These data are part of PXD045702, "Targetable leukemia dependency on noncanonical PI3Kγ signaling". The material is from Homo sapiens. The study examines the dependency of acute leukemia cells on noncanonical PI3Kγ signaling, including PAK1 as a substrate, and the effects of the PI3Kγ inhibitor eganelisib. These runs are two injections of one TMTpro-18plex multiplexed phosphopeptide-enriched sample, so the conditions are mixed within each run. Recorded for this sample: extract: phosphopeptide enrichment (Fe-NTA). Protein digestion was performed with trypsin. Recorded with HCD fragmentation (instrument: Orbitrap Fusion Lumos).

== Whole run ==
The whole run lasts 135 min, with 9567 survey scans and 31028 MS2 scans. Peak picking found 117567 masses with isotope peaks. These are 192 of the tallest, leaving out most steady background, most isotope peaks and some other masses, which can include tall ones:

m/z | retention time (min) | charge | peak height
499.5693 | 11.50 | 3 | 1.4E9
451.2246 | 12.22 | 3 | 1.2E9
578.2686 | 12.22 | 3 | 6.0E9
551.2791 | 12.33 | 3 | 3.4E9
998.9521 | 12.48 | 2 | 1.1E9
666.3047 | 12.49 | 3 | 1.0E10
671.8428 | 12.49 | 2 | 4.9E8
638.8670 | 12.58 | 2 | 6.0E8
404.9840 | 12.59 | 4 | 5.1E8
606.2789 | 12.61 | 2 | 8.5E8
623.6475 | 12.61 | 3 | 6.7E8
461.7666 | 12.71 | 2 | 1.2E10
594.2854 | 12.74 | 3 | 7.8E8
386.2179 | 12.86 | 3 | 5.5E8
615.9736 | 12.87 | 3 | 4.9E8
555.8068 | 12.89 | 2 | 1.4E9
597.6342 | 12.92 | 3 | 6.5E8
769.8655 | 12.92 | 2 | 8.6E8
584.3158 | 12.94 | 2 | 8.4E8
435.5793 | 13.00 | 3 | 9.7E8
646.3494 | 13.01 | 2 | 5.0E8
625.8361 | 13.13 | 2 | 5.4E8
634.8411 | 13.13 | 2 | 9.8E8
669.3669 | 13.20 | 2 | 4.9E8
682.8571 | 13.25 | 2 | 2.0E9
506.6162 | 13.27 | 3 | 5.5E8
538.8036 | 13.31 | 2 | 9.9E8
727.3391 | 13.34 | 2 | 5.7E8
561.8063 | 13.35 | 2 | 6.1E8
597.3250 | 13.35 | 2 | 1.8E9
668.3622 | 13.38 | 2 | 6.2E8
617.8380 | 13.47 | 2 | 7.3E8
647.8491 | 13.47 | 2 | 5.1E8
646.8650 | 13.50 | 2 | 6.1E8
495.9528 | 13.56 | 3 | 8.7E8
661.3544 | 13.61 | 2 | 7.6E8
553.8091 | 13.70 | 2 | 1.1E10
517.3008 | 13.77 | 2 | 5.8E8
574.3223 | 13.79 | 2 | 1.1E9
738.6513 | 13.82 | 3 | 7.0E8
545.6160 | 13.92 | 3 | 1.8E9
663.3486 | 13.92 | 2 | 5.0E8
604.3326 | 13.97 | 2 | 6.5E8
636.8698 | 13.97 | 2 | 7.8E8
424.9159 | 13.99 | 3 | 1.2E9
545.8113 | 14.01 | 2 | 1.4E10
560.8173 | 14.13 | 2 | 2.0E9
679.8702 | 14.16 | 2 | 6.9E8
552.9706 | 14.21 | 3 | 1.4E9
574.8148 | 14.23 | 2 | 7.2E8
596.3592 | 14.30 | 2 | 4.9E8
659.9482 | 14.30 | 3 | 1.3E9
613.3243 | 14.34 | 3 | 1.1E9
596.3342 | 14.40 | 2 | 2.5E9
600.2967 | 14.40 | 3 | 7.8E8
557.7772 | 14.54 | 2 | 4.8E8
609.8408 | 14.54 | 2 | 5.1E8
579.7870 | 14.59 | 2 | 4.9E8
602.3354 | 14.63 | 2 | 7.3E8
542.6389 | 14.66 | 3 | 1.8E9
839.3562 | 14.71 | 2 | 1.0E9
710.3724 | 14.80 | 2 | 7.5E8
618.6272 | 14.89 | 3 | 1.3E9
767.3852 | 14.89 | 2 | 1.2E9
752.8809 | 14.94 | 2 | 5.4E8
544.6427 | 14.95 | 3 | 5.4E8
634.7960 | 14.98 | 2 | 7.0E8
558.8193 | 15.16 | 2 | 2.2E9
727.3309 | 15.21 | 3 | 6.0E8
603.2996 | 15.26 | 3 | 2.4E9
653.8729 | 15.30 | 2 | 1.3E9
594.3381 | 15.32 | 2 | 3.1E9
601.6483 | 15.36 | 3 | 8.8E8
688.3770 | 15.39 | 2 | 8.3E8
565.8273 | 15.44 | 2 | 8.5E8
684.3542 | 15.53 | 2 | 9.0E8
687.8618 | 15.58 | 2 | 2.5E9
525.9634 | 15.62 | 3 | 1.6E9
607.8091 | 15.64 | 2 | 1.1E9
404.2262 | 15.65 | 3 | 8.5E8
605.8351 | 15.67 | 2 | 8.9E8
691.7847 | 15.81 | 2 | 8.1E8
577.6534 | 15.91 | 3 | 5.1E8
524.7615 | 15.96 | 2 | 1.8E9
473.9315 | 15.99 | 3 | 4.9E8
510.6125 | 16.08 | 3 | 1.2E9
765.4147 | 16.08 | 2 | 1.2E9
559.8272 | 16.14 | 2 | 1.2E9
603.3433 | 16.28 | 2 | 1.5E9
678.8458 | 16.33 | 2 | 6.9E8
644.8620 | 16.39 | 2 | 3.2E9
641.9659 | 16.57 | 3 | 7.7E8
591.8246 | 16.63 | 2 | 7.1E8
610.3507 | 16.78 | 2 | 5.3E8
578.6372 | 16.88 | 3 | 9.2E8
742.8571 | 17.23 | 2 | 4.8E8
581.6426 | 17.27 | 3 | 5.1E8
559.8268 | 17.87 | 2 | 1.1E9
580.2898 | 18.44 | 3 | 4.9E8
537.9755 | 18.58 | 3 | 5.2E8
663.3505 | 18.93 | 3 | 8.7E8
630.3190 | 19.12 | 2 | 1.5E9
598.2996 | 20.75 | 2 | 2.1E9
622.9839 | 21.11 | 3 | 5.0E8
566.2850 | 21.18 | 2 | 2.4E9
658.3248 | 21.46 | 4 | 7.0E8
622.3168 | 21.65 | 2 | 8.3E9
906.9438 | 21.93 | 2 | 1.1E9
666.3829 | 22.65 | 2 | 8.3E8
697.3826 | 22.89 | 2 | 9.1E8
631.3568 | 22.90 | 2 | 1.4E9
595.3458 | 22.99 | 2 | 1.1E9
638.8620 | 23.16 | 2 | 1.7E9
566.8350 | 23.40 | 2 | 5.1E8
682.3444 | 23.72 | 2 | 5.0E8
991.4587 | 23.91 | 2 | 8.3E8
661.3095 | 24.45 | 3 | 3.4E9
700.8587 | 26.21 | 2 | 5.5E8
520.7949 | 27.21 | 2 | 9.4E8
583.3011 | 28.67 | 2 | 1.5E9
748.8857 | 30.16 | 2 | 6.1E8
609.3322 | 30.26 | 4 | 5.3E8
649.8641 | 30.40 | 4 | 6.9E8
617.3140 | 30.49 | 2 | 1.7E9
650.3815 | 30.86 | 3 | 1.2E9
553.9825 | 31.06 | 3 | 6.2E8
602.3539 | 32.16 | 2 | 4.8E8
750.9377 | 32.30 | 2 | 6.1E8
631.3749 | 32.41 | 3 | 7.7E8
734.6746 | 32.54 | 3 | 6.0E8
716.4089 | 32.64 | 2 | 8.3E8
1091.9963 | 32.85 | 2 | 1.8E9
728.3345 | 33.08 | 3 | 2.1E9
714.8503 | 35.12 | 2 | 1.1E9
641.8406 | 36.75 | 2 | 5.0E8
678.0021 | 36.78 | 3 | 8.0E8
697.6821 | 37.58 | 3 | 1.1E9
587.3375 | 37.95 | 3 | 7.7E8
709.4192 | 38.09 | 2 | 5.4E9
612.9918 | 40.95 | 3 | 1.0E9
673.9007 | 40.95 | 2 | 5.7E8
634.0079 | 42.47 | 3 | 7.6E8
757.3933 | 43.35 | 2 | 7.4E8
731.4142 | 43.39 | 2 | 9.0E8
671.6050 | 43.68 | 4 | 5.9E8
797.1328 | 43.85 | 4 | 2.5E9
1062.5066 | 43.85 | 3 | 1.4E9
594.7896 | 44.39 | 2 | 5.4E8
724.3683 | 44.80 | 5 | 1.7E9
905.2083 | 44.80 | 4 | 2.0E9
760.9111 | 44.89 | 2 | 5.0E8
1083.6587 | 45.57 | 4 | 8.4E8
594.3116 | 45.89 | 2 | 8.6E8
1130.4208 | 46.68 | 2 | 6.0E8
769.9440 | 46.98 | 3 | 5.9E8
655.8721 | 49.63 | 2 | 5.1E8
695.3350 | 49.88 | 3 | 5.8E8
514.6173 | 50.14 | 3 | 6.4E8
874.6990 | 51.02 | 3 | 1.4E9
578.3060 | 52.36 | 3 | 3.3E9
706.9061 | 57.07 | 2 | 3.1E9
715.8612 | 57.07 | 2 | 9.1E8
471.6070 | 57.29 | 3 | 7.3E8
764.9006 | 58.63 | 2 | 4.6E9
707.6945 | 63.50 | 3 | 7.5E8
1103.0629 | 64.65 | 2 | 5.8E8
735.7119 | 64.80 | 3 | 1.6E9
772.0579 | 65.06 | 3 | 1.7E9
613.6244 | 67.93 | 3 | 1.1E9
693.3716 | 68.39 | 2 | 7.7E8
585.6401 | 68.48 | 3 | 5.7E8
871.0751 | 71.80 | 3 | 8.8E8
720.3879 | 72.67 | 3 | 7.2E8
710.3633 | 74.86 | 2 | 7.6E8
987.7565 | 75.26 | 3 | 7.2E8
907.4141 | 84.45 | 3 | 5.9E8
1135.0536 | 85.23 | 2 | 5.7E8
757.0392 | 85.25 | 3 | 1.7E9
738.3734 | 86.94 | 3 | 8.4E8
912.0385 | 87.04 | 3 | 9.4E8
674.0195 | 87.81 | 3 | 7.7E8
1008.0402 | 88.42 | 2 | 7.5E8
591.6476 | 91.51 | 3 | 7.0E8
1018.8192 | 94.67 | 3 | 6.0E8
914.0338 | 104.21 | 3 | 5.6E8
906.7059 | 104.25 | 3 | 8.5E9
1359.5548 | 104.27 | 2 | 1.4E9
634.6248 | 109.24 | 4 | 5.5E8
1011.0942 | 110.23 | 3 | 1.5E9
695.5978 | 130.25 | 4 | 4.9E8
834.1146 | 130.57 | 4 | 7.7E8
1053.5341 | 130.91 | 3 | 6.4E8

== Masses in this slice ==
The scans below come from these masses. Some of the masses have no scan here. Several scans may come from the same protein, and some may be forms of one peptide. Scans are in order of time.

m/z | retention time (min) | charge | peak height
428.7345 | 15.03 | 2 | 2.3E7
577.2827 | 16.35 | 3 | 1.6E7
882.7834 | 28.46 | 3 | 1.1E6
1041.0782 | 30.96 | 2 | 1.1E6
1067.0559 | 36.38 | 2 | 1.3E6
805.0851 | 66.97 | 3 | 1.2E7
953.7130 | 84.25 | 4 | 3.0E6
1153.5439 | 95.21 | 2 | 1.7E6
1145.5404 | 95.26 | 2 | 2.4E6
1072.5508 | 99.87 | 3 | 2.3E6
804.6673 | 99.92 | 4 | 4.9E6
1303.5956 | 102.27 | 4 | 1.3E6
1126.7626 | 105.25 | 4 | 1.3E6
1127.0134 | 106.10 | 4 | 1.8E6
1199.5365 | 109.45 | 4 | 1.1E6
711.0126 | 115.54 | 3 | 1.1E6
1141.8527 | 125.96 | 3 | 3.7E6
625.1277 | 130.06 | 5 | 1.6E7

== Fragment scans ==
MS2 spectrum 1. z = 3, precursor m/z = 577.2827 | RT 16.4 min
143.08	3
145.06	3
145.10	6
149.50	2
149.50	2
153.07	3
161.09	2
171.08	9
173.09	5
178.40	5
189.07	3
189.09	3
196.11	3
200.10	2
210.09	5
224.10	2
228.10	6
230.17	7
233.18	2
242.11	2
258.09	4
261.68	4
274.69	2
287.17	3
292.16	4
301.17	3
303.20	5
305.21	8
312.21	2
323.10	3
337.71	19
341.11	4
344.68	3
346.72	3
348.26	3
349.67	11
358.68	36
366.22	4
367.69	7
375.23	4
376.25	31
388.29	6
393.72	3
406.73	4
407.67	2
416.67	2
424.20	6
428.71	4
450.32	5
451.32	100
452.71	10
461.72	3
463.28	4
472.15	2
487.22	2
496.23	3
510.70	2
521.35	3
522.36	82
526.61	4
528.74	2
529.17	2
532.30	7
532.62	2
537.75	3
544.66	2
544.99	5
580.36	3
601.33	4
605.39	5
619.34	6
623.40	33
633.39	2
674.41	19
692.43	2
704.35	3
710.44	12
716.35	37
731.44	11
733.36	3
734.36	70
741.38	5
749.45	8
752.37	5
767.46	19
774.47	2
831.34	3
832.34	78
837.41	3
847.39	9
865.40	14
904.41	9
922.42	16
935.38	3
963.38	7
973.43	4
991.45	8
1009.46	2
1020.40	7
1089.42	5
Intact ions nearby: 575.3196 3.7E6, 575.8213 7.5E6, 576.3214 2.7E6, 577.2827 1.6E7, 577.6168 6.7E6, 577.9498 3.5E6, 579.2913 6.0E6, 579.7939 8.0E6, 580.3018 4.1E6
Peak annotations: y1 451.32 | y2 522.36 | y2++ 261.68 | y3 623.40 | y3++ 312.21 | y4 710.44 | y5 767.46 | b1 376.25 | b2 463.28 | b5 832.34 | b6 963.38 | b7 1020.40 | y3-H2O 605.39 | y3-H2O++ 303.20 | y4-H2O 692.43 | y4-H2O++ 346.72 | y5-H2O 749.45 | y5-H2O++ 375.23 | b3-H3PO4 532.30 | b4-H3PO4 619.34 | b5-H3PO4 734.36 | b6-H3PO4 865.40 | b7-H3PO4 922.42 | b8-H3PO4 1009.46 | b8-H2O 1089.42 | a1 348.26 | a6 935.38 | GS internal 145.06 | TA-CO internal 145.10 | ST-CO internal 161.09 | ST-H2O internal 171.08 | TA internal 173.09 | MG internal 189.07 | ST internal 189.09 | tag ion 305.21
Sequence: [TMTpro]-ASS[Phospho]SDMGSTAK[TMTpro], 60%; or [TMTpro]-ASSS[Phospho]DMGSTAK[TMTpro], 35%
These differ only in where the modification sits.
Source protein: DNA topoisomerase 3-alpha (TOP3A, Q13472)

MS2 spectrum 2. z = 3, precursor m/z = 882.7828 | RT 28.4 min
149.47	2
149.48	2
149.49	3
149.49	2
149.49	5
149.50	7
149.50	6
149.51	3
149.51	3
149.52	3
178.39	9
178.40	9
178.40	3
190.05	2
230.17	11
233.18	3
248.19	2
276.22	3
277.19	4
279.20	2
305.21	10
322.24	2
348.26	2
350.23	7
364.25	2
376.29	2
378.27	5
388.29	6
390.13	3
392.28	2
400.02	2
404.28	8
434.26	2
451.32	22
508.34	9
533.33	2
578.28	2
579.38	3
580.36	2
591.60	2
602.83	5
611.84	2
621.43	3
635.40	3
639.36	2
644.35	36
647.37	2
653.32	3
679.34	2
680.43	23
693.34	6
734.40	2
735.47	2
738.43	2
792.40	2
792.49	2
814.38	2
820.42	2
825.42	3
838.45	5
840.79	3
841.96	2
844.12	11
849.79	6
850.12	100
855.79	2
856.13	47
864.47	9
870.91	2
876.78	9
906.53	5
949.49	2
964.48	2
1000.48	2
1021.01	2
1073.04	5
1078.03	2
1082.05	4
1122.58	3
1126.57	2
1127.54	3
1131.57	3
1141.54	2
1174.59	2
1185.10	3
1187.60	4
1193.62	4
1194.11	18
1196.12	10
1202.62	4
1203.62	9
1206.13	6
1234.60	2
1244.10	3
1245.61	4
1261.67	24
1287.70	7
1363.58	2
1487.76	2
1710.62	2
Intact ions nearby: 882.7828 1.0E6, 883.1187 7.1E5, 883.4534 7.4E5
Peak annotations: y1 451.32 | y2 508.34 | y3 621.43 | y4 735.47 | y5 792.49 | y6 906.53 | y9 1261.67 | y15++ 1000.48 | b1 404.28 | b2 533.33 | b3 647.37 | b4 734.40 | b6 949.49 | b8++ 602.83 | b9++ 693.34 | b12++ 870.91 | y17-H3PO4++ 1073.04 | b9-H3PO4 1287.70 | b9-H3PO4++ 644.35 | b15-H3PO4++ 964.48 | b16-H3PO4++ 1021.01 | a1 376.29 | precursor-H3PO4+++ 850.12 | precursor-H2O+++ 876.78 | tag ion 305.21
Sequence: [TMTpro]-VENSNTVRT[Phospho]PEENGNLGK[TMTpro], 99%
Source protein: Zinc finger MYM-type protein 3 (ZMYM3, Q14202)

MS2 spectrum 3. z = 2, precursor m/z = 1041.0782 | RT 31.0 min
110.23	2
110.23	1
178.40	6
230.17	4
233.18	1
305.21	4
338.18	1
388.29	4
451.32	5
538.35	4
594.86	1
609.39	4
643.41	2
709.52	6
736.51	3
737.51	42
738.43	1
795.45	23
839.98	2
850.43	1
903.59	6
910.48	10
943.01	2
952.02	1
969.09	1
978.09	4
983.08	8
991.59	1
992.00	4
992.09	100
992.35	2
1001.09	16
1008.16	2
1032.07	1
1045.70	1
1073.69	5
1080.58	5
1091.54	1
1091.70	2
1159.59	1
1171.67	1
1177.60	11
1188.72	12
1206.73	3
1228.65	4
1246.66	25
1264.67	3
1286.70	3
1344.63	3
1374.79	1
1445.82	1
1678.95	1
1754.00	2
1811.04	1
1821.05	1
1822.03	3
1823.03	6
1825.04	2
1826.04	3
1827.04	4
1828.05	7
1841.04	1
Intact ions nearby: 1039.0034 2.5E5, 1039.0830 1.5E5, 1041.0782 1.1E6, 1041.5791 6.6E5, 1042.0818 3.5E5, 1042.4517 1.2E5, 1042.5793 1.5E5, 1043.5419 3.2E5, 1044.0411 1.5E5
Peak annotations: no assignments
Sequence: unassigned

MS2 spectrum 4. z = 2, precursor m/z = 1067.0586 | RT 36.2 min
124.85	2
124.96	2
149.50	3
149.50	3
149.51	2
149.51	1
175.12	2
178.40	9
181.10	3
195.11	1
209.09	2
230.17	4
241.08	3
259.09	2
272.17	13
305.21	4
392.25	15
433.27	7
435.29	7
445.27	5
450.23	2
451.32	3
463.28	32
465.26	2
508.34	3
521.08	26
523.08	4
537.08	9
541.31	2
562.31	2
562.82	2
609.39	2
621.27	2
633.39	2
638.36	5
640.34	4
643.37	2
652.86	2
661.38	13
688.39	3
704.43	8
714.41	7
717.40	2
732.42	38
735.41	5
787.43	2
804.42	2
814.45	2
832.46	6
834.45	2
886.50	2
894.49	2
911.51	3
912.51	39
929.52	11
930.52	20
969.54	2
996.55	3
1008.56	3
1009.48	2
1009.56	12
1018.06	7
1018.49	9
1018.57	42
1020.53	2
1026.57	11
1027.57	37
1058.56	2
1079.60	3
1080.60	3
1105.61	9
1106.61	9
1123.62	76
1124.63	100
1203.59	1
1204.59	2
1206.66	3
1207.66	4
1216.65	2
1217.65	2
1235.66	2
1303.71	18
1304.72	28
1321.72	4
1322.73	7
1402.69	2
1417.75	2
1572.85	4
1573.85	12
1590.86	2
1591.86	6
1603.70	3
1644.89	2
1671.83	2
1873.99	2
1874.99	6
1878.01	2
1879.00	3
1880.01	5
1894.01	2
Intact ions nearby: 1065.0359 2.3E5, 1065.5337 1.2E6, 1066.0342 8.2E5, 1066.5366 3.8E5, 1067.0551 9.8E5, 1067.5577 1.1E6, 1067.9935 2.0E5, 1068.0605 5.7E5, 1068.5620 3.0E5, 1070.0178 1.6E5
Peak annotations: y1 175.12 | y2 272.17 | y5 541.31 | y6 638.36 | y7 735.41 | y8 832.46 | y9 929.52 | y9++ 465.26 | y10 1026.57 | y11 1123.62 | y11++ 562.31 | b1 392.25 | b2 463.28 | b4 661.38 | b5 732.42 | b9 1204.59 | y7-H2O 717.40 | y8-H2O 814.45 | y9-H2O 911.51 | y10-H2O 1008.56 | y11-H2O 1105.61 | y12-H3PO4 1206.66 | y13-H3PO4 1303.71 | y16-H3PO4 1572.85 | b2-H2O 445.27 | b4-H2O 643.37 | b5-H2O 714.41 | b7-H3PO4 912.51 | b8-H3PO4 1009.56 | b9-H3PO4 1106.61 | b14-H3PO4 1591.86 | b14-H2O 1671.83 | a2 435.29 | a4 633.39 | a5 704.43 | precursor-H3PO4++ 1018.06 | PP internal 195.11 | tag ion 305.21 | y11++ iso1 562.82 | y11 iso1 1124.63 | y12-H3PO4 iso1 1207.66 | y13-H3PO4 iso1 1304.72
Sequence: [TMTpro]-SAPTAPT[Phospho]PPPPPPPATPR, 99%
Source protein: Zinc finger MYM-type protein 3 (ZMYM3, Q14202)

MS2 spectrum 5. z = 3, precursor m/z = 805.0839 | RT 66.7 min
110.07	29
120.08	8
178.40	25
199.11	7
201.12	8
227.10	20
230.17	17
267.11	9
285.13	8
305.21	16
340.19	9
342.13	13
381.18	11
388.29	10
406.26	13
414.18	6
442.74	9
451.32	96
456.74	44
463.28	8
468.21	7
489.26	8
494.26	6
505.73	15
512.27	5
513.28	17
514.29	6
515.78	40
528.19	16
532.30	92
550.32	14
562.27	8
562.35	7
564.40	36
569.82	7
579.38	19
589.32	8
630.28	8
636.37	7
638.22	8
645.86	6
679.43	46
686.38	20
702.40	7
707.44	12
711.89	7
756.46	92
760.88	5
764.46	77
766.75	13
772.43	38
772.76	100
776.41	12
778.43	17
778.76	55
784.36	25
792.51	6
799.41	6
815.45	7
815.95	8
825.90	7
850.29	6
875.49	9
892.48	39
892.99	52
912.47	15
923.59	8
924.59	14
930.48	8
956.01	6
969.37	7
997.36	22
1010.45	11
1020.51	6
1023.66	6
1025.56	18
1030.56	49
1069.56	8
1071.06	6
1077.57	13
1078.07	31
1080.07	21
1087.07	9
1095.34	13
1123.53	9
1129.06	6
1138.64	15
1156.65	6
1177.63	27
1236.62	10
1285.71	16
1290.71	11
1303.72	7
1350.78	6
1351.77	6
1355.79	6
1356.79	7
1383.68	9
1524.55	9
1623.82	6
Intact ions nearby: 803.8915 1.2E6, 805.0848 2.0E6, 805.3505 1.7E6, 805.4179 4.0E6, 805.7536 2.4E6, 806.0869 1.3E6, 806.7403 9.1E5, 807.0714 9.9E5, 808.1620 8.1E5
Peak annotations: y1 451.32 | y2 579.38 | y3 707.44 | y4 764.46 | y6 1030.56 | y6++ 515.78 | y7 1177.63 | y7++ 589.32 | y8 1290.71 | y8++ 645.86 | y9++ 702.40 | y11++ 815.45 | y13++ 892.48 | b1 406.26 | b2 463.28 | b3 630.28 | b5 784.36 | b7 1010.45 | b8 1123.53 | b9 1236.62 | b10 1383.68 | b11++ 760.88 | y2-NH3 562.35 | y5-H2O 875.49 | b3-H3PO4 532.30 | b5-H3PO4 686.38 | b7-H3PO4 912.47 | b8-H3PO4 1025.56 | b9-H3PO4 1138.64 | b10-H3PO4 1285.71 | b11-H3PO4++ 711.89 | b12-H3PO4++ 776.41 | precursor-H3PO4+++ 772.43 | precursor-NH3+++ 799.41 | PE-CO internal 199.11 | PE internal 227.10 | HE internal 267.11 | FH internal 285.13 | PEL internal 340.19 | PGPE internal 381.18 | FHE internal 414.18 | PGPEL internal 494.26 | H immonium 110.07 | F immonium 120.08 | tag ion 305.21 | precursor-H3PO4+++ iso1 772.76 | y11++ iso1 815.95 | y13++ iso1 892.99
Sequence: [TMTpro]-TGS[Phospho]PGPELLFHEGQQK[TMTpro], 99%
Source protein: Zinc finger MYM-type protein 3 (ZMYM3, Q14202)

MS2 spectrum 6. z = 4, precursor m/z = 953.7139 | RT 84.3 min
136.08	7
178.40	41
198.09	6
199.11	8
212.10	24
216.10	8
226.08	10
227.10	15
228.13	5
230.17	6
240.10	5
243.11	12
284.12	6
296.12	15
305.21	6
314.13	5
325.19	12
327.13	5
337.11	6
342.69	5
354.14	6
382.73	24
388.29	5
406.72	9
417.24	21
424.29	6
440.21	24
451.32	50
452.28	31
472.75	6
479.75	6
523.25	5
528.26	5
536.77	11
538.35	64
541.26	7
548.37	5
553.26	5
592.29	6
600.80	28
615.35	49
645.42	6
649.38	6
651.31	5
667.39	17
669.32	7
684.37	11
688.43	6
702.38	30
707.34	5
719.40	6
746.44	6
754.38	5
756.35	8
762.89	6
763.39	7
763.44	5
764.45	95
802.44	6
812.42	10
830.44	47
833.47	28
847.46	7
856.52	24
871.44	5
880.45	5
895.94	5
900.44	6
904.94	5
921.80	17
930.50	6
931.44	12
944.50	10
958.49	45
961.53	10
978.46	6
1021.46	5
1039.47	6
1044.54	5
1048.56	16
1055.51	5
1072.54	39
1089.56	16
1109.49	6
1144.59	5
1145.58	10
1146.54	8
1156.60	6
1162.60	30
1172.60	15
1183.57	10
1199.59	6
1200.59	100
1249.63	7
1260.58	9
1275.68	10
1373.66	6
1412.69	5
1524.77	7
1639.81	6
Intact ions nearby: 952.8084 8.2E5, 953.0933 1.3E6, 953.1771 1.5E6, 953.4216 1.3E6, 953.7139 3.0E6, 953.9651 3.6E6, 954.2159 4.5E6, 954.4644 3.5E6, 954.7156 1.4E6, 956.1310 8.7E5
Peak annotations: y1 451.32 | y2 538.35 | y3 667.39 | y4 764.45 | y4++ 382.73 | y5 931.44 | y7 1146.54 | y8 1260.58 | y9 1373.66 | y13++ 900.44 | b1 452.28 | b2 615.35 | b3 702.38 | b4 830.44 | b5 958.49 | b6 1072.54 | b7 1200.59 | b10 1524.77 | b11 1639.81 | y3-H2O 649.38 | y4-H2O 746.44 | y5-H3PO4 833.47 | y5-H3PO4++ 417.24 | y6-H3PO4 961.53 | y7-H3PO4 1048.56 | y8-H3PO4 1162.60 | y9-H3PO4 1275.68 | b3-H2O 684.37 | b4-H2O 812.42 | b6-NH3 1055.51 | b7-NH3 1183.57 | a1 424.29 | a4 802.44 | a5 930.50 | a6 1044.54 | a7 1172.60 | SQ-H2O internal 198.09 | PE-CO internal 199.11 | PN internal 212.10 | SQ internal 216.10 | PE internal 227.10 | NL internal 228.13 | QN internal 243.11 | GPE internal 284.12 | PES-H2O internal 296.12 | PES internal 314.13 | PNL internal 325.19 | PNLD internal 440.21 | PNLDT internal 541.26 | PNLDTQ internal 669.32 | Y immonium 136.08 | tag ion 305.21
Sequence: [TMTpro]-FYSQQNQPNLDTQSGPESLLNSQS[Phospho]PESK[TMTpro], 99%
Source protein: Zinc finger MYM-type protein 3 (ZMYM3, Q14202)

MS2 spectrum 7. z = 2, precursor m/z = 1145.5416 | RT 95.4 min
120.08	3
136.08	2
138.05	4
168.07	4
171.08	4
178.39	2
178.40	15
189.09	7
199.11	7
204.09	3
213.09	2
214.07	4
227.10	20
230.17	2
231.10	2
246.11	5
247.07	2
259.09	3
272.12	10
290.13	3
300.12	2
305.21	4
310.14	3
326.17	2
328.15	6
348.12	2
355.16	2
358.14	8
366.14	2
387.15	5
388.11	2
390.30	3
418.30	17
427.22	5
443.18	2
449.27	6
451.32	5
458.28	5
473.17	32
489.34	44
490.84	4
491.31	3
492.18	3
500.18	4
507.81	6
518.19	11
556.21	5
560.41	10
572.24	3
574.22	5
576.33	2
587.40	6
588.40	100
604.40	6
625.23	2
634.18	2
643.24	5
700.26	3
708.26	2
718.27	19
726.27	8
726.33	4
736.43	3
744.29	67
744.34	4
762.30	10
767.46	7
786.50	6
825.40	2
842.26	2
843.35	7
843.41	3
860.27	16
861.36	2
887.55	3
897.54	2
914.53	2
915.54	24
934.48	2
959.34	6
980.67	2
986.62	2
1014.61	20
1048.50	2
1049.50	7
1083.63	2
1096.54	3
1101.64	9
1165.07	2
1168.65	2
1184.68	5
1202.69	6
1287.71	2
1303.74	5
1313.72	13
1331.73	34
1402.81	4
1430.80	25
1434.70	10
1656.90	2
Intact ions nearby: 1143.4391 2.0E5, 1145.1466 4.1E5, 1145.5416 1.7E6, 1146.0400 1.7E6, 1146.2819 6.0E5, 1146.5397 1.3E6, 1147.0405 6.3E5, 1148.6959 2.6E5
Peak annotations: y3 388.11 | y5 634.18 | y7 860.27 | y8 959.34 | b1 418.30 | b2 489.34 | b3 588.40 | b5 786.50 | b6 915.54 | b7 1014.61 | b8 1101.64 | b9 1202.69 | b10 1331.73 | b11 1430.80 | b13 1656.90 | y2-H3PO4 189.09 | y3-H3PO4 290.13 | y7-H3PO4 762.30 | y7-H2O 842.26 | y8-H3PO4 861.36 | b6-H2O 897.54 | b8-H2O 1083.63 | b9-H2O 1184.68 | b10-H2O 1313.72 | a1 390.30 | a3 560.41 | a6 887.55 | a7 986.62 | a10 1303.74 | a11 1402.81 | PT internal 199.11 | TE-H2O internal 213.09 | PE internal 227.10 | TE internal 231.10 | MD internal 247.07 | PTE-H2O internal 310.14 | EVP internal 326.17 | PTE internal 328.15 | MDT internal 348.12 | PEM internal 358.14 | VPTE internal 427.22 | PEMD internal 473.17 | PEMDT internal 574.22 | tag ion 305.21
Sequence: [TMTpro]-LAVPTEVSTEVPEMDTS[Phospho]T, 60%; or [TMTpro]-LAVPTEVSTEVPEMDT[Phospho]ST, 30%
These differ only in where the modification sits.
Source protein: Zinc finger protein 593 (ZNF593, O00488)

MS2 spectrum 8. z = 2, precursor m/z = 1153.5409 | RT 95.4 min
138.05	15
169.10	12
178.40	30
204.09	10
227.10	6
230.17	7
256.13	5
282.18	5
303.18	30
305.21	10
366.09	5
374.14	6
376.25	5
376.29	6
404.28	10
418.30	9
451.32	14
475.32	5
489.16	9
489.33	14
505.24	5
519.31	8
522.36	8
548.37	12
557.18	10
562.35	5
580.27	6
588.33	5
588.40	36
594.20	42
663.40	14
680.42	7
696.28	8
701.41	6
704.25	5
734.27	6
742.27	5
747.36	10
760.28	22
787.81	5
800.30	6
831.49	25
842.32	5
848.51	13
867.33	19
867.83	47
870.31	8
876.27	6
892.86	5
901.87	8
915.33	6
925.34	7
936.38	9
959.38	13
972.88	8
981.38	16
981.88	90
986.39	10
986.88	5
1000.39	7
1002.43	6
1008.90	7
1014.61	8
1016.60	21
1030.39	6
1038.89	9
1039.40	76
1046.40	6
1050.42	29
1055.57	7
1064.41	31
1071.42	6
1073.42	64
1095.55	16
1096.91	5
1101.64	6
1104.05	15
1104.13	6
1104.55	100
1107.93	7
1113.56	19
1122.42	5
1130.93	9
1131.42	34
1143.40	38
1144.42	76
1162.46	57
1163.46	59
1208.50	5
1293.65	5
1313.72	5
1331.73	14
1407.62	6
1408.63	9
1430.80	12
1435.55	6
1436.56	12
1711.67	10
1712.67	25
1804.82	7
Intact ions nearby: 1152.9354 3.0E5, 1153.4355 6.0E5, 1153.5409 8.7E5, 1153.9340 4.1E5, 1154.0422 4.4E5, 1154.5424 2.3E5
Peak annotations: y7 876.27 | b1 418.30 | b2 489.33 | b3 588.40 | b7 1014.61 | b8 1101.64 | b10 1331.73 | b11 1430.80 | b10-H2O 1313.72 | precursor-H3PO4++ 1104.55 | tag ion 305.21
Sequence: [TMTpro]-LAVPTEVSTEVPEM[Oxidation]DTS[Phospho]T, 50%; or [TMTpro]-LAVPTEVSTEVPEM[Oxidation]DT[Phospho]ST, 35%
These differ only in where the modification sits.
Source protein: Zinc finger protein 593 (ZNF593, O00488)

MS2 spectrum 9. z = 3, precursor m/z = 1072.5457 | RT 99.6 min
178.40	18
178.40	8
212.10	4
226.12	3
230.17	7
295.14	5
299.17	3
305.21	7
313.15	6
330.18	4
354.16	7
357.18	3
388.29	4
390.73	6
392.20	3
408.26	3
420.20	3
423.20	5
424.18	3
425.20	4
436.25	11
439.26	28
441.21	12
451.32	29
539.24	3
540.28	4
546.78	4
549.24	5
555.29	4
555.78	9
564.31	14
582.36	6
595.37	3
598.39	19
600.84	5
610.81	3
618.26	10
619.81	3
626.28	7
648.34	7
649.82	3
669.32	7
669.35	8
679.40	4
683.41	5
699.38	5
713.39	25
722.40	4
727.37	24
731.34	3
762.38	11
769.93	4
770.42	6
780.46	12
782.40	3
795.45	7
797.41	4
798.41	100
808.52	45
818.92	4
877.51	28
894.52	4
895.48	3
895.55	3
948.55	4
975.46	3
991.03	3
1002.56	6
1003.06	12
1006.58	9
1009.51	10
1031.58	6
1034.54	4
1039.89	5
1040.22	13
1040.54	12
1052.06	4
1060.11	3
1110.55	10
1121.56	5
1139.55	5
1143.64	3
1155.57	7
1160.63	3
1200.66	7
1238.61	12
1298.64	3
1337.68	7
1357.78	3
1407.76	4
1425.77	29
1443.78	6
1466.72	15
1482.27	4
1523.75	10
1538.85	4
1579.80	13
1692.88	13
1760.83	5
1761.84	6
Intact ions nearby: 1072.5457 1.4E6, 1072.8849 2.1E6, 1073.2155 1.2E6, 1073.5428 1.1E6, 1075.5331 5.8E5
Peak annotations: y1 451.32 | y2 598.39 | y4 808.52 | y8 1298.64 | y8++ 649.82 | y10 1523.75 | y10++ 762.38 | y11++ 818.92 | b1 436.25 | b2 564.31 | b3 727.37 | b4 798.41 | b6 1009.51 | b7 1110.55 | b8 1238.61 | b9 1337.68 | b10 1466.72 | b11 1579.80 | b12 1692.88 | y6-H3PO4 1006.58 | y7-H3PO4 1143.64 | y8-H3PO4 1200.66 | y8-H3PO4++ 600.84 | y10-H3PO4 1425.77 | y10-H3PO4++ 713.39 | y11-H3PO4 1538.85 | y11-H3PO4++ 769.93 | y18-H3PO4++ 1160.63 | b18-H3PO4++ 1155.57 | a1 408.26 | a3 699.38 | a4 770.42 | precursor-H3PO4+++ 1039.89 | PN internal 212.10 | PQ internal 226.12 | PNT-H2O internal 295.14 | PNT internal 313.15 | QVE internal 357.18 | PQGH internal 420.20 | PNTQ internal 441.21 | PNTQV internal 540.28 | PQGHE internal 549.24 | PNTQVE internal 669.32 | tag ion 305.21 | precursor-H3PO4+++ iso1 1040.22
Sequence: [TMTpro]-MQYAPNTQVEILPQGHES[Phospho]PIFK[TMTpro], 90%
Source protein: Macrophage-capping protein (CAPG, P40121)

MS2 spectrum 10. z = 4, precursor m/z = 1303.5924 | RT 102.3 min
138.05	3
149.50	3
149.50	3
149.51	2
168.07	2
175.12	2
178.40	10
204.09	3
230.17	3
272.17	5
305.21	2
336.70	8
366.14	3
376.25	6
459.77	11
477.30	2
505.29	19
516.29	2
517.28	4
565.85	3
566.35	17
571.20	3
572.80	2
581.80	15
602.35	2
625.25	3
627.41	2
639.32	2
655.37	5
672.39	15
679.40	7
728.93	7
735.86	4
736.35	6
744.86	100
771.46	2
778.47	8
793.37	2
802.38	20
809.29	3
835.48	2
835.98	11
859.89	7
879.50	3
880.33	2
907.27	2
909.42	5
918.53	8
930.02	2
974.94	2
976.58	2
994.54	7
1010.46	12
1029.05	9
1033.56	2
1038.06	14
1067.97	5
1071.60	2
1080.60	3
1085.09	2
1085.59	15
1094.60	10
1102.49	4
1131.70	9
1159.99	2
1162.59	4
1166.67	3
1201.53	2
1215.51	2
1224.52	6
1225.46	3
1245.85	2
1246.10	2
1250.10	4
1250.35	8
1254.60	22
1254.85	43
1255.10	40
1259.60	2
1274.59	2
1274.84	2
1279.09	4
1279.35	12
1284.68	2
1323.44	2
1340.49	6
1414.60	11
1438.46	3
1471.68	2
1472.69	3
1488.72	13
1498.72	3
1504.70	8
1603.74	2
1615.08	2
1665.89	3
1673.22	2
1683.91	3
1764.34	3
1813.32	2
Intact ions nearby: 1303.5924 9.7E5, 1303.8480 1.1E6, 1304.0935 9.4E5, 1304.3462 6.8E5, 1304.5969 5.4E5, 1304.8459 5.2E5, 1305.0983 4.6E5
Peak annotations: y1 175.12 | y2 272.17 | y5 672.39 | y5++ 336.70 | y6 771.46 | y7 918.53 | y7++ 459.77 | y8 1033.56 | y8++ 517.28 | y9 1162.59 | y9++ 581.80 | y10++ 639.32 | y12 1488.72 | y12++ 744.86 | y13 1603.74 | y13++ 802.38 | y14++ 859.89 | y15++ 909.42 | y16++ 974.94 | y17++ 1010.46 | y18++ 1067.97 | b1 376.25 | b2 505.29 | b3 602.35 | b5 1131.70 | b5++ 566.35 | b7++ 679.40 | b8++ 728.93 | b9++ 778.47 | b10++ 835.98 | b11++ 879.50 | b12++ 930.02 | b13++ 994.54 | b14++ 1038.06 | b15++ 1094.60 | y5-NH3 655.37 | y9-H2O++ 572.80 | y12-H2O++ 735.86 | y12-NH3++ 736.35 | y13-H2O++ 793.37 | y19-H3PO4++ 1102.49 | y20-H3PO4++ 1159.99 | y21-H3PO4++ 1224.52 | b14-H2O++ 1029.05 | b15-H2O++ 1085.59 | b19-H3PO4++ 1284.68 | b28-H3PO4++ 1813.32 | a2 477.30 | precursor-H3PO4++++ 1279.09 | PNDED internal 571.20 | PPK[TMTpro] internal 627.41 | tag ion 305.21 | precursor-H3PO4++++ iso1 1279.35
Sequence: [TMTpro]-AEPPK[TMTpro]PEVVDSTESIPVS[Phospho]DEDS[Phospho]DAMVDDPNDEDFVPFRPR, 65%; or [TMTpro]-AEPPK[TMTpro]PEVVDSTES[Phospho]IPVSDEDS[Phospho]DAMVDDPNDEDFVPFRPR, 30%
These differ only in where the modification sits.
Source protein: Zinc finger MYM-type protein 3 (ZMYM3, Q14202)

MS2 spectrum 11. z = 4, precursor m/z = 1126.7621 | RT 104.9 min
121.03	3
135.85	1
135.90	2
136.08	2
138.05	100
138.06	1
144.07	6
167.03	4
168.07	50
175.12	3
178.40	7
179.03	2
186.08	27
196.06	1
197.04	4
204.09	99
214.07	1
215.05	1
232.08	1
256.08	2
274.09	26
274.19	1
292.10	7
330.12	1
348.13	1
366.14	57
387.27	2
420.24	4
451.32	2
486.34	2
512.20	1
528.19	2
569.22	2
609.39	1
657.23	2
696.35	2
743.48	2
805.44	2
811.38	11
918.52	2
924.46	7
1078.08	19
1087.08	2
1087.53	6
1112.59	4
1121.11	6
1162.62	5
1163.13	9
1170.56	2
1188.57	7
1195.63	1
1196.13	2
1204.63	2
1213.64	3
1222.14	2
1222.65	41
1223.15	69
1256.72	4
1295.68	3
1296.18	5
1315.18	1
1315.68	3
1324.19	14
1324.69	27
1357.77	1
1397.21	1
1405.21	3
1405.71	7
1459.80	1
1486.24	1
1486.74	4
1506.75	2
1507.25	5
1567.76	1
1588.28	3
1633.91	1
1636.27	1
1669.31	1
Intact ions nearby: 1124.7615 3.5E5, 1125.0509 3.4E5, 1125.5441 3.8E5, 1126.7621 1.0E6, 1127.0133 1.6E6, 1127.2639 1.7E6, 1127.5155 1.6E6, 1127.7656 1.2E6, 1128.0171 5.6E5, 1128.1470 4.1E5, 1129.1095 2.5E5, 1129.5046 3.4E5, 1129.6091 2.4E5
Peak annotations: y1 175.12 | y2 274.19 | y3 387.27 | y4 486.34 | y7 743.48 | b1 420.24 | b3 696.35 | b4 811.38 | b5 924.46 | b6 1087.53 | b7 1188.57 | b7-H2O 1170.56 | HexNAc fragment 138.05 | HexNAc fragment 144.07 | HexNAc-2H2O 168.07 | HexNAc-H2O 186.08 | HexNAc 204.09 | NeuAc-H2O 274.09 | NeuAc 292.10 | HexHexNAc 366.14 | HexHexNAcFuc 512.20 | Hex2HexNAc 528.19 | HexHexNAcNeuAc 657.23 | Y0++ 1121.11 | Y1++ 1222.65 | Y1+Fuc++ 1295.68 | Y2++ 1324.19 | Y2+Fuc++ 1397.21 | Y3++ 1405.21 | Y4++ 1486.24 | Y immonium 136.08 | Y1++ iso1 1223.15 | Y1+Fuc++ iso1 1296.18 | Y2++ iso1 1324.69 | Y3++ iso1 1405.71 | Y4++ iso1 1486.74
Sequence: [TMTpro]-DFEDLYTPVN[Glycan:HexNAc5Hex5Fuc1NeuAc1]GSIVIVR, 90%
Source protein: Transferrin receptor protein 1 (TFRC, P02786)

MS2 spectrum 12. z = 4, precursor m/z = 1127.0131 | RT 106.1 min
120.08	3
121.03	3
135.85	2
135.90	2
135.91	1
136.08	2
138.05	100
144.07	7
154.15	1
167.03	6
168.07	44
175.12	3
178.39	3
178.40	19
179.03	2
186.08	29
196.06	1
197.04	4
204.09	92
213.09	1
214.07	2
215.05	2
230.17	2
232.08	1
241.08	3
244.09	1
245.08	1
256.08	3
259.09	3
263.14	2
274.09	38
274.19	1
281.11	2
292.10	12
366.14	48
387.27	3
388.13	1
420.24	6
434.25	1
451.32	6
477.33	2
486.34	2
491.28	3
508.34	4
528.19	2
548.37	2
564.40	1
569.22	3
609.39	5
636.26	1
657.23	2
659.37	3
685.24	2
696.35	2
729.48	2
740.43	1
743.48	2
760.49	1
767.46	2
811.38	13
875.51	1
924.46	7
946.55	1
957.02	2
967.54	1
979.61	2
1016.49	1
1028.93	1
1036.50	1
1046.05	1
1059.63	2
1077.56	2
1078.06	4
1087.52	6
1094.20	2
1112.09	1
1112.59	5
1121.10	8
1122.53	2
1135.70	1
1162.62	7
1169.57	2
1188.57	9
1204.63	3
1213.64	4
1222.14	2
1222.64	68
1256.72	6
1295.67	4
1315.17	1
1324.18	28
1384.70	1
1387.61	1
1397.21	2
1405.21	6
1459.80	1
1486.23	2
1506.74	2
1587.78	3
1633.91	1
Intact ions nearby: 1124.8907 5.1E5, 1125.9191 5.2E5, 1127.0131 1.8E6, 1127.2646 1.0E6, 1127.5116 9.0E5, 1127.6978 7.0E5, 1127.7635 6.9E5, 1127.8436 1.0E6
Peak annotations: y1 175.12 | y2 274.19 | y3 387.27 | y4 486.34 | y7 743.48 | b1 420.24 | b3 696.35 | b4 811.38 | b5 924.46 | b6 1087.52 | b7 1188.57 | b9 1384.70 | HexNAc fragment 138.05 | HexNAc fragment 144.07 | HexNAc-2H2O 168.07 | HexNAc-H2O 186.08 | HexNAc 204.09 | NeuAc-H2O 274.09 | NeuAc 292.10 | HexHexNAc 366.14 | Hex2HexNAc 528.19 | HexHexNAcNeuAc 657.23 | Y0++ 1121.10 | Y1++ 1222.64 | Y1+Fuc++ 1295.67 | Y2++ 1324.18 | Y2+Fuc++ 1397.21 | Y3++ 1405.21 | Y4++ 1486.23 | ED internal 245.08 | F immonium 120.08 | Y immonium 136.08
Sequence: [TMTpro]-DFEDLYTPVN[Glycan:HexNAc5Hex5Fuc1NeuAc1]GSIVIVR with an M+1 precursor, 90%
Source protein: Transferrin receptor protein 1 (TFRC, P02786)

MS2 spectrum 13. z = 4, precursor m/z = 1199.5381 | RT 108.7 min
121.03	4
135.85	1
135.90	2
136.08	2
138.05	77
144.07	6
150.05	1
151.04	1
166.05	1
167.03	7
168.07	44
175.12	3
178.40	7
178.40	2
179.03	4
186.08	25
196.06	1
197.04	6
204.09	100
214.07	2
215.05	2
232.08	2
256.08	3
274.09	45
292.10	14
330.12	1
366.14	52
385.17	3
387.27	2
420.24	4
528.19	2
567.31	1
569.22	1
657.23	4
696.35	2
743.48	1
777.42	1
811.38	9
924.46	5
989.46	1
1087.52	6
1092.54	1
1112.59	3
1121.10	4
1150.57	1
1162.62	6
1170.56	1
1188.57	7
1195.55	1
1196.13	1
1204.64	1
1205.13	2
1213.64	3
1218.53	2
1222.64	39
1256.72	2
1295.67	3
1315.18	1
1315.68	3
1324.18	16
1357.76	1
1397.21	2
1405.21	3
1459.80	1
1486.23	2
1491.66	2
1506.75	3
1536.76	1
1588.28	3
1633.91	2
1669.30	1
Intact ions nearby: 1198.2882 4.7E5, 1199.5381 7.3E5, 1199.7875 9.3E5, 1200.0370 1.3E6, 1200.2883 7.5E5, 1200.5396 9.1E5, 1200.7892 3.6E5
Peak annotations: y1 175.12 | y3 387.27 | y7 743.48 | b1 420.24 | b2 567.31 | b3 696.35 | b4 811.38 | b5 924.46 | b6 1087.52 | b7 1188.57 | b7-H2O 1170.56 | HexNAc fragment 138.05 | HexNAc fragment 144.07 | HexNAc-2H2O 168.07 | HexNAc-H2O 186.08 | HexNAc 204.09 | NeuAc-H2O 274.09 | NeuAc 292.10 | HexHexNAc 366.14 | Hex2HexNAc 528.19 | HexHexNAcNeuAc 657.23 | Y0++ 1121.10 | Y1++ 1222.64 | Y1+Fuc++ 1295.67 | Y2++ 1324.18 | Y2+Fuc++ 1397.21 | Y3++ 1405.21 | Y4++ 1486.23 | Y immonium 136.08
Sequence: [TMTpro]-DFEDLYTPVN[Glycan:HexNAc5Hex5Fuc1NeuAc2]GSIVIVR, 90%
Source protein: Transferrin receptor protein 1 (TFRC, P02786)

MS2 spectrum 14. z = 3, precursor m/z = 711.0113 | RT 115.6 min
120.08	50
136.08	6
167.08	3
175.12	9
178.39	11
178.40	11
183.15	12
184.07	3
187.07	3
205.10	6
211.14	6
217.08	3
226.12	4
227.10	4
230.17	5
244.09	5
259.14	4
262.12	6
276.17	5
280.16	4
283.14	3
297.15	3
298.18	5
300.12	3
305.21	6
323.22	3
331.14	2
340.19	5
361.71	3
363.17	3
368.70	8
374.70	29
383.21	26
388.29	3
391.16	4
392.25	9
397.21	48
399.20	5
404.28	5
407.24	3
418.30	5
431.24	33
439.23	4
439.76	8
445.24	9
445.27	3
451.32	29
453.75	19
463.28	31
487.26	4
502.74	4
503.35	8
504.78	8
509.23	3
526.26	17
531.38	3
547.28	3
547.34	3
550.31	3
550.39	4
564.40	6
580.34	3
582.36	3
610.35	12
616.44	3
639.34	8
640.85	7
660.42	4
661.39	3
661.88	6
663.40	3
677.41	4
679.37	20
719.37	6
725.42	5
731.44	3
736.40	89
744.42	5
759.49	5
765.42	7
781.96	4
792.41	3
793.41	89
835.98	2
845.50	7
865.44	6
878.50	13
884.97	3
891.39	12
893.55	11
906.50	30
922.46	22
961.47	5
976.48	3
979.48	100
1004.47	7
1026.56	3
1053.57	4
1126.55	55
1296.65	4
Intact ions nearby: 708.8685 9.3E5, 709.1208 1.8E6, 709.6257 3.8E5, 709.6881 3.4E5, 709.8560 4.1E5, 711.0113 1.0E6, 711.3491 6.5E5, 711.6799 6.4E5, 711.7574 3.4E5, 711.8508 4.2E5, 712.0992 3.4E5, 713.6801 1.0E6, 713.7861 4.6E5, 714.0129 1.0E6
Peak annotations: y1 175.12 | y2 276.17 | y3 439.23 | y4 526.26 | y5 639.34 | y6 736.40 | y6++ 368.70 | y7 865.44 | y8 922.46 | y9 979.48 | y10 1126.55 | b1 392.25 | b2 463.28 | b3 610.35 | b5 891.39 | b6 1004.47 | y2-NH3 259.14 | y4-NH3 509.23 | y6-NH3 719.37 | y9-H2O 961.47 | b2-H2O 445.27 | b4-H3PO4 679.37 | b5-H3PO4 793.41 | b6-H3PO4 906.50 | b7-H3PO4 1053.57 | b10-H3PO4 1296.65 | a3 582.36 | a6 976.48 | PL-CO internal 183.15 | GE internal 187.07 | FG internal 205.10 | PL internal 211.14 | EP internal 227.10 | GGE internal 244.09 | FGG internal 262.12 | PLS-H2O internal 280.16 | PLS internal 298.18 | FGGE internal 391.16 | F immonium 120.08 | Y immonium 136.08 | tag ion 305.21
Sequence: [TMTpro]-SAFS[Phospho]NLFGGEPLSYTR with an M+1 precursor, 99%
Source protein: Transferrin receptor protein 1 (TFRC, P02786)

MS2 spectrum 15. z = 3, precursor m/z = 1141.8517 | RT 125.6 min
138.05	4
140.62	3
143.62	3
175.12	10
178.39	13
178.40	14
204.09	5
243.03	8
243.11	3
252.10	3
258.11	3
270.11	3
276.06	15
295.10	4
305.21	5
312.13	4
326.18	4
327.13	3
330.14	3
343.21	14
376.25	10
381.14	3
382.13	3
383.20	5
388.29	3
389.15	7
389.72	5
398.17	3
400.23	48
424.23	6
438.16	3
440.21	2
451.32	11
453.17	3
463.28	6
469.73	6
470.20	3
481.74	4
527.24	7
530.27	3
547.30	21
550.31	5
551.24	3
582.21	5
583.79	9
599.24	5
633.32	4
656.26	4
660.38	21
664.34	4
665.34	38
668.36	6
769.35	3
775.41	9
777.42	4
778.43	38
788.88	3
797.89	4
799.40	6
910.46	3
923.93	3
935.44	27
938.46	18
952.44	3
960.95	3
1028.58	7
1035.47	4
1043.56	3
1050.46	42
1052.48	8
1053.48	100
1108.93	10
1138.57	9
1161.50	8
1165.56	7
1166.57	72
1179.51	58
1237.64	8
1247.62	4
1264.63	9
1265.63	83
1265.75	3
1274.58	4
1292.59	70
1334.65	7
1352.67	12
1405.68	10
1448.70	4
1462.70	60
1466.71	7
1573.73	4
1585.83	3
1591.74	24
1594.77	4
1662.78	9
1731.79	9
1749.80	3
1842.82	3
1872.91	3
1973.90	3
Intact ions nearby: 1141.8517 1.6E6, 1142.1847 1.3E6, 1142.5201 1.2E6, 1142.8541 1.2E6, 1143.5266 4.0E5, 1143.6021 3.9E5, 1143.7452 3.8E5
Peak annotations: y1 175.12 | y3 343.21 | y4 400.23 | y5 547.30 | y6 660.38 | y7 775.41 | y8 935.44 | y9 1050.46 | y10 1179.51 | y11 1292.59 | y12 1405.68 | y13 1462.70 | y14 1591.74 | y15 1662.78 | b1 376.25 | b2 463.28 | b3 550.31 | b4 665.34 | b5 778.43 | b6 938.46 | b7 1053.48 | b8 1166.57 | b9 1265.63 | b10 1352.67 | b11 1466.71 | b12 1594.77 | y3-NH3 326.18 | y4-NH3 383.20 | y5-NH3 530.27 | y10-H2O 1161.50 | y11-H2O 1274.58 | y14-H2O 1573.73 | y16-H3PO4 1731.79 | y18-H3PO4 1973.90 | b7-H2O 1035.47 | b9-H2O 1247.62 | b10-H2O 1334.65 | b11-H2O 1448.70 | a6 910.46 | a8 1138.57 | a9 1237.64 | NQ internal 243.11 | AEG internal 258.11 | C[Carbamidomethyl]D internal 276.06 | SNQ-H2O internal 312.13 | SNQ internal 330.14 | DLC[Carbamidomethyl] internal 389.15 | tag ion 305.21
Sequence: [TMTpro]-ASSDLC[Carbamidomethyl]DLVSNQS[Phospho]AEGLLEDC[Carbamidomethyl]DLFGPAR, 99%
Source protein: Zinc finger MYM-type protein 3 (ZMYM3, Q14202)

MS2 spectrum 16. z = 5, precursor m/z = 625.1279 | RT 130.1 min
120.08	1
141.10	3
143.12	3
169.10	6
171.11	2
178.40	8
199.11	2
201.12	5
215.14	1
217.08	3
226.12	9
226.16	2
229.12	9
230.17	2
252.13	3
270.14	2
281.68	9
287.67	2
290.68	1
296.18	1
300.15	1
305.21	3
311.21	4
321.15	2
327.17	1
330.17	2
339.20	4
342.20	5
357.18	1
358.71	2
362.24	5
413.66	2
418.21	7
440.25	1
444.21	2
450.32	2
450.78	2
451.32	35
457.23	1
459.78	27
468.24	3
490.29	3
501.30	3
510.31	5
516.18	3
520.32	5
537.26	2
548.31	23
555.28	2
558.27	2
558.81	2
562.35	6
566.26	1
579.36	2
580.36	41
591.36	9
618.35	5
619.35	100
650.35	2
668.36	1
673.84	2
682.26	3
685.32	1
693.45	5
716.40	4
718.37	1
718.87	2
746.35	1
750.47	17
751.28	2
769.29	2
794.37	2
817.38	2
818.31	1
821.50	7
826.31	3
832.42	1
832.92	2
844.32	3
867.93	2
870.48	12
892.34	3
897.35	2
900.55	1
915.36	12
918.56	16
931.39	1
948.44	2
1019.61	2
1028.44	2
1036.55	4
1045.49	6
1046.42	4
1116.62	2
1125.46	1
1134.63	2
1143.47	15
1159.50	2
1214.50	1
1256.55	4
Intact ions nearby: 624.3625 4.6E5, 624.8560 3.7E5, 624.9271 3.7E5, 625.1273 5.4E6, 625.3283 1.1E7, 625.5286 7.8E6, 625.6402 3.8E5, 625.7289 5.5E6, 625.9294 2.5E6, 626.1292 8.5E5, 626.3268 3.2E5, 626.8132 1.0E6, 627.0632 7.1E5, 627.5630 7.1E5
Peak annotations: y1 451.32 | y1++ 226.16 | y2 580.36 | y2++ 290.68 | y3 693.45 | y4 750.47 | y5 821.50 | y6 918.56 | y6++ 459.78 | y7 1019.61 | y7++ 510.31 | y8 1134.63 | b1 362.24 | b2 548.31 | b3 619.35 | b4 716.40 | b6 870.48 | y2-H2O 562.35 | y2-H2O++ 281.68 | y6-H2O 900.55 | y6-H2O++ 450.78 | y7-H2O++ 501.30 | y8-H2O 1116.62 | y8-H2O++ 558.81 | b8-H3PO4 1036.55 | a2 520.32 | a3 591.36 | AP-CO internal 141.10 | GL-CO internal 143.12 | AP internal 169.10 | GL internal 171.11 | TP internal 199.11 | LD-CO internal 201.12 | DT internal 217.08 | PAG internal 226.12 | LD internal 229.12 | PPG internal 252.13 | TPA internal 270.14 | ALD internal 300.15 | TPAG internal 327.17 | LDT internal 330.17 | PAGL internal 339.20 | LDL internal 342.20 | GALD internal 357.18 | DLLD internal 457.23 | PAGLE internal 468.24 | PPGPS[Phospho] internal 516.18 | tag ion 305.21
Sequence: [TMTpro]-GWAPPGPS[Phospho]PSSGALDLLDTPAGLEK[TMTpro], 80%; or [TMTpro]-GWAPPGPSPSS[Phospho]GALDLLDTPAGLEK[TMTpro], 10%; or [TMTpro]-GWAPPGPSPS[Phospho]SGALDLLDTPAGLEK[TMTpro], 10%
These differ only in where the modification sits.
Source protein: Zinc finger MYM-type protein 3 (ZMYM3, Q14202)

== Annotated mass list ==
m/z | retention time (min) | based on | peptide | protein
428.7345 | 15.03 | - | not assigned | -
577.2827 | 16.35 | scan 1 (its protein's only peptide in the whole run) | [TMTpro]-ASS[Phospho]SDMGSTAK[TMTpro] (site uncertain) | TOP3A (rests on one peptide)
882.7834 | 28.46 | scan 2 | [TMTpro]-VENSNTVRT[Phospho]PEENGNLGK[TMTpro] | ZMYM3
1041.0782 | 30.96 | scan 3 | not assigned | -
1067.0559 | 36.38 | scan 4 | [TMTpro]-SAPTAPT[Phospho]PPPPPPPATPR | ZMYM3
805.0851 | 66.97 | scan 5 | [TMTpro]-TGS[Phospho]PGPELLFHEGQQK[TMTpro] | ZMYM3
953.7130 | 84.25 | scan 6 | [TMTpro]-FYSQQNQPNLDTQSGPESLLNSQS[Phospho]PESK[TMTpro] | ZMYM3
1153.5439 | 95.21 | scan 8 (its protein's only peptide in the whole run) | [TMTpro]-LAVPTEVSTEVPEM[Oxidation]DTS[Phospho]T (site uncertain) | ZNF593 (rests on one peptide)
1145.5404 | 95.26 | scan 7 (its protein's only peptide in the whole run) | [TMTpro]-LAVPTEVSTEVPEMDTS[Phospho]T (site uncertain) | ZNF593 (rests on one peptide)
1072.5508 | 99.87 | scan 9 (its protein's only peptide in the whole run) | [TMTpro]-MQYAPNTQVEILPQGHES[Phospho]PIFK[TMTpro] | CAPG (rests on one peptide)
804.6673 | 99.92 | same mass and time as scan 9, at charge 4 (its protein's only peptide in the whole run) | [TMTpro]-MQYAPNTQVEILPQGHES[Phospho]PIFK[TMTpro] | CAPG (rests on one peptide)
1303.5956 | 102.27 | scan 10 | [TMTpro]-AEPPK[TMTpro]PEVVDSTESIPVS[Phospho]DEDS[Phospho]DAMVDDPNDEDFVPFRPR (site uncertain) | ZMYM3
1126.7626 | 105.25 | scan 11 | [TMTpro]-DFEDLYTPVN[Glycan:HexNAc5Hex5Fuc1NeuAc1]GSIVIVR | TFRC
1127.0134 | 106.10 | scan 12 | [TMTpro]-DFEDLYTPVN[Glycan:HexNAc5Hex5Fuc1NeuAc1]GSIVIVR with an M+1 precursor | TFRC
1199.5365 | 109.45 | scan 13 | [TMTpro]-DFEDLYTPVN[Glycan:HexNAc5Hex5Fuc1NeuAc2]GSIVIVR | TFRC
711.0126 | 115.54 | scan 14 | [TMTpro]-SAFS[Phospho]NLFGGEPLSYTR with an M+1 precursor | TFRC
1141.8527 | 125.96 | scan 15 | [TMTpro]-ASSDLC[Carbamidomethyl]DLVSNQS[Phospho]AEGLLEDC[Carbamidomethyl]DLFGPAR | ZMYM3
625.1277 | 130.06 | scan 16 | [TMTpro]-GWAPPGPS[Phospho]PSSGALDLLDTPAGLEK[TMTpro] (site uncertain) | ZMYM3

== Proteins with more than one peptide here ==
- Scans 2, 4, 5, 6, 10, 15 and 16: 7 peptides of Zinc finger MYM-type protein 3 (ZMYM3, Q14202). These scans cover residues 44-68, 246-285, 462-477, 751-778, 787-804, 811-828 and 948-975 of its 1370 residues.
- Scans 11, 12, 13 and 14: 2 peptides of Transferrin receptor protein 1 (TFRC, P02786). These scans cover residues 7-22 and 242-258 of its 760 residues.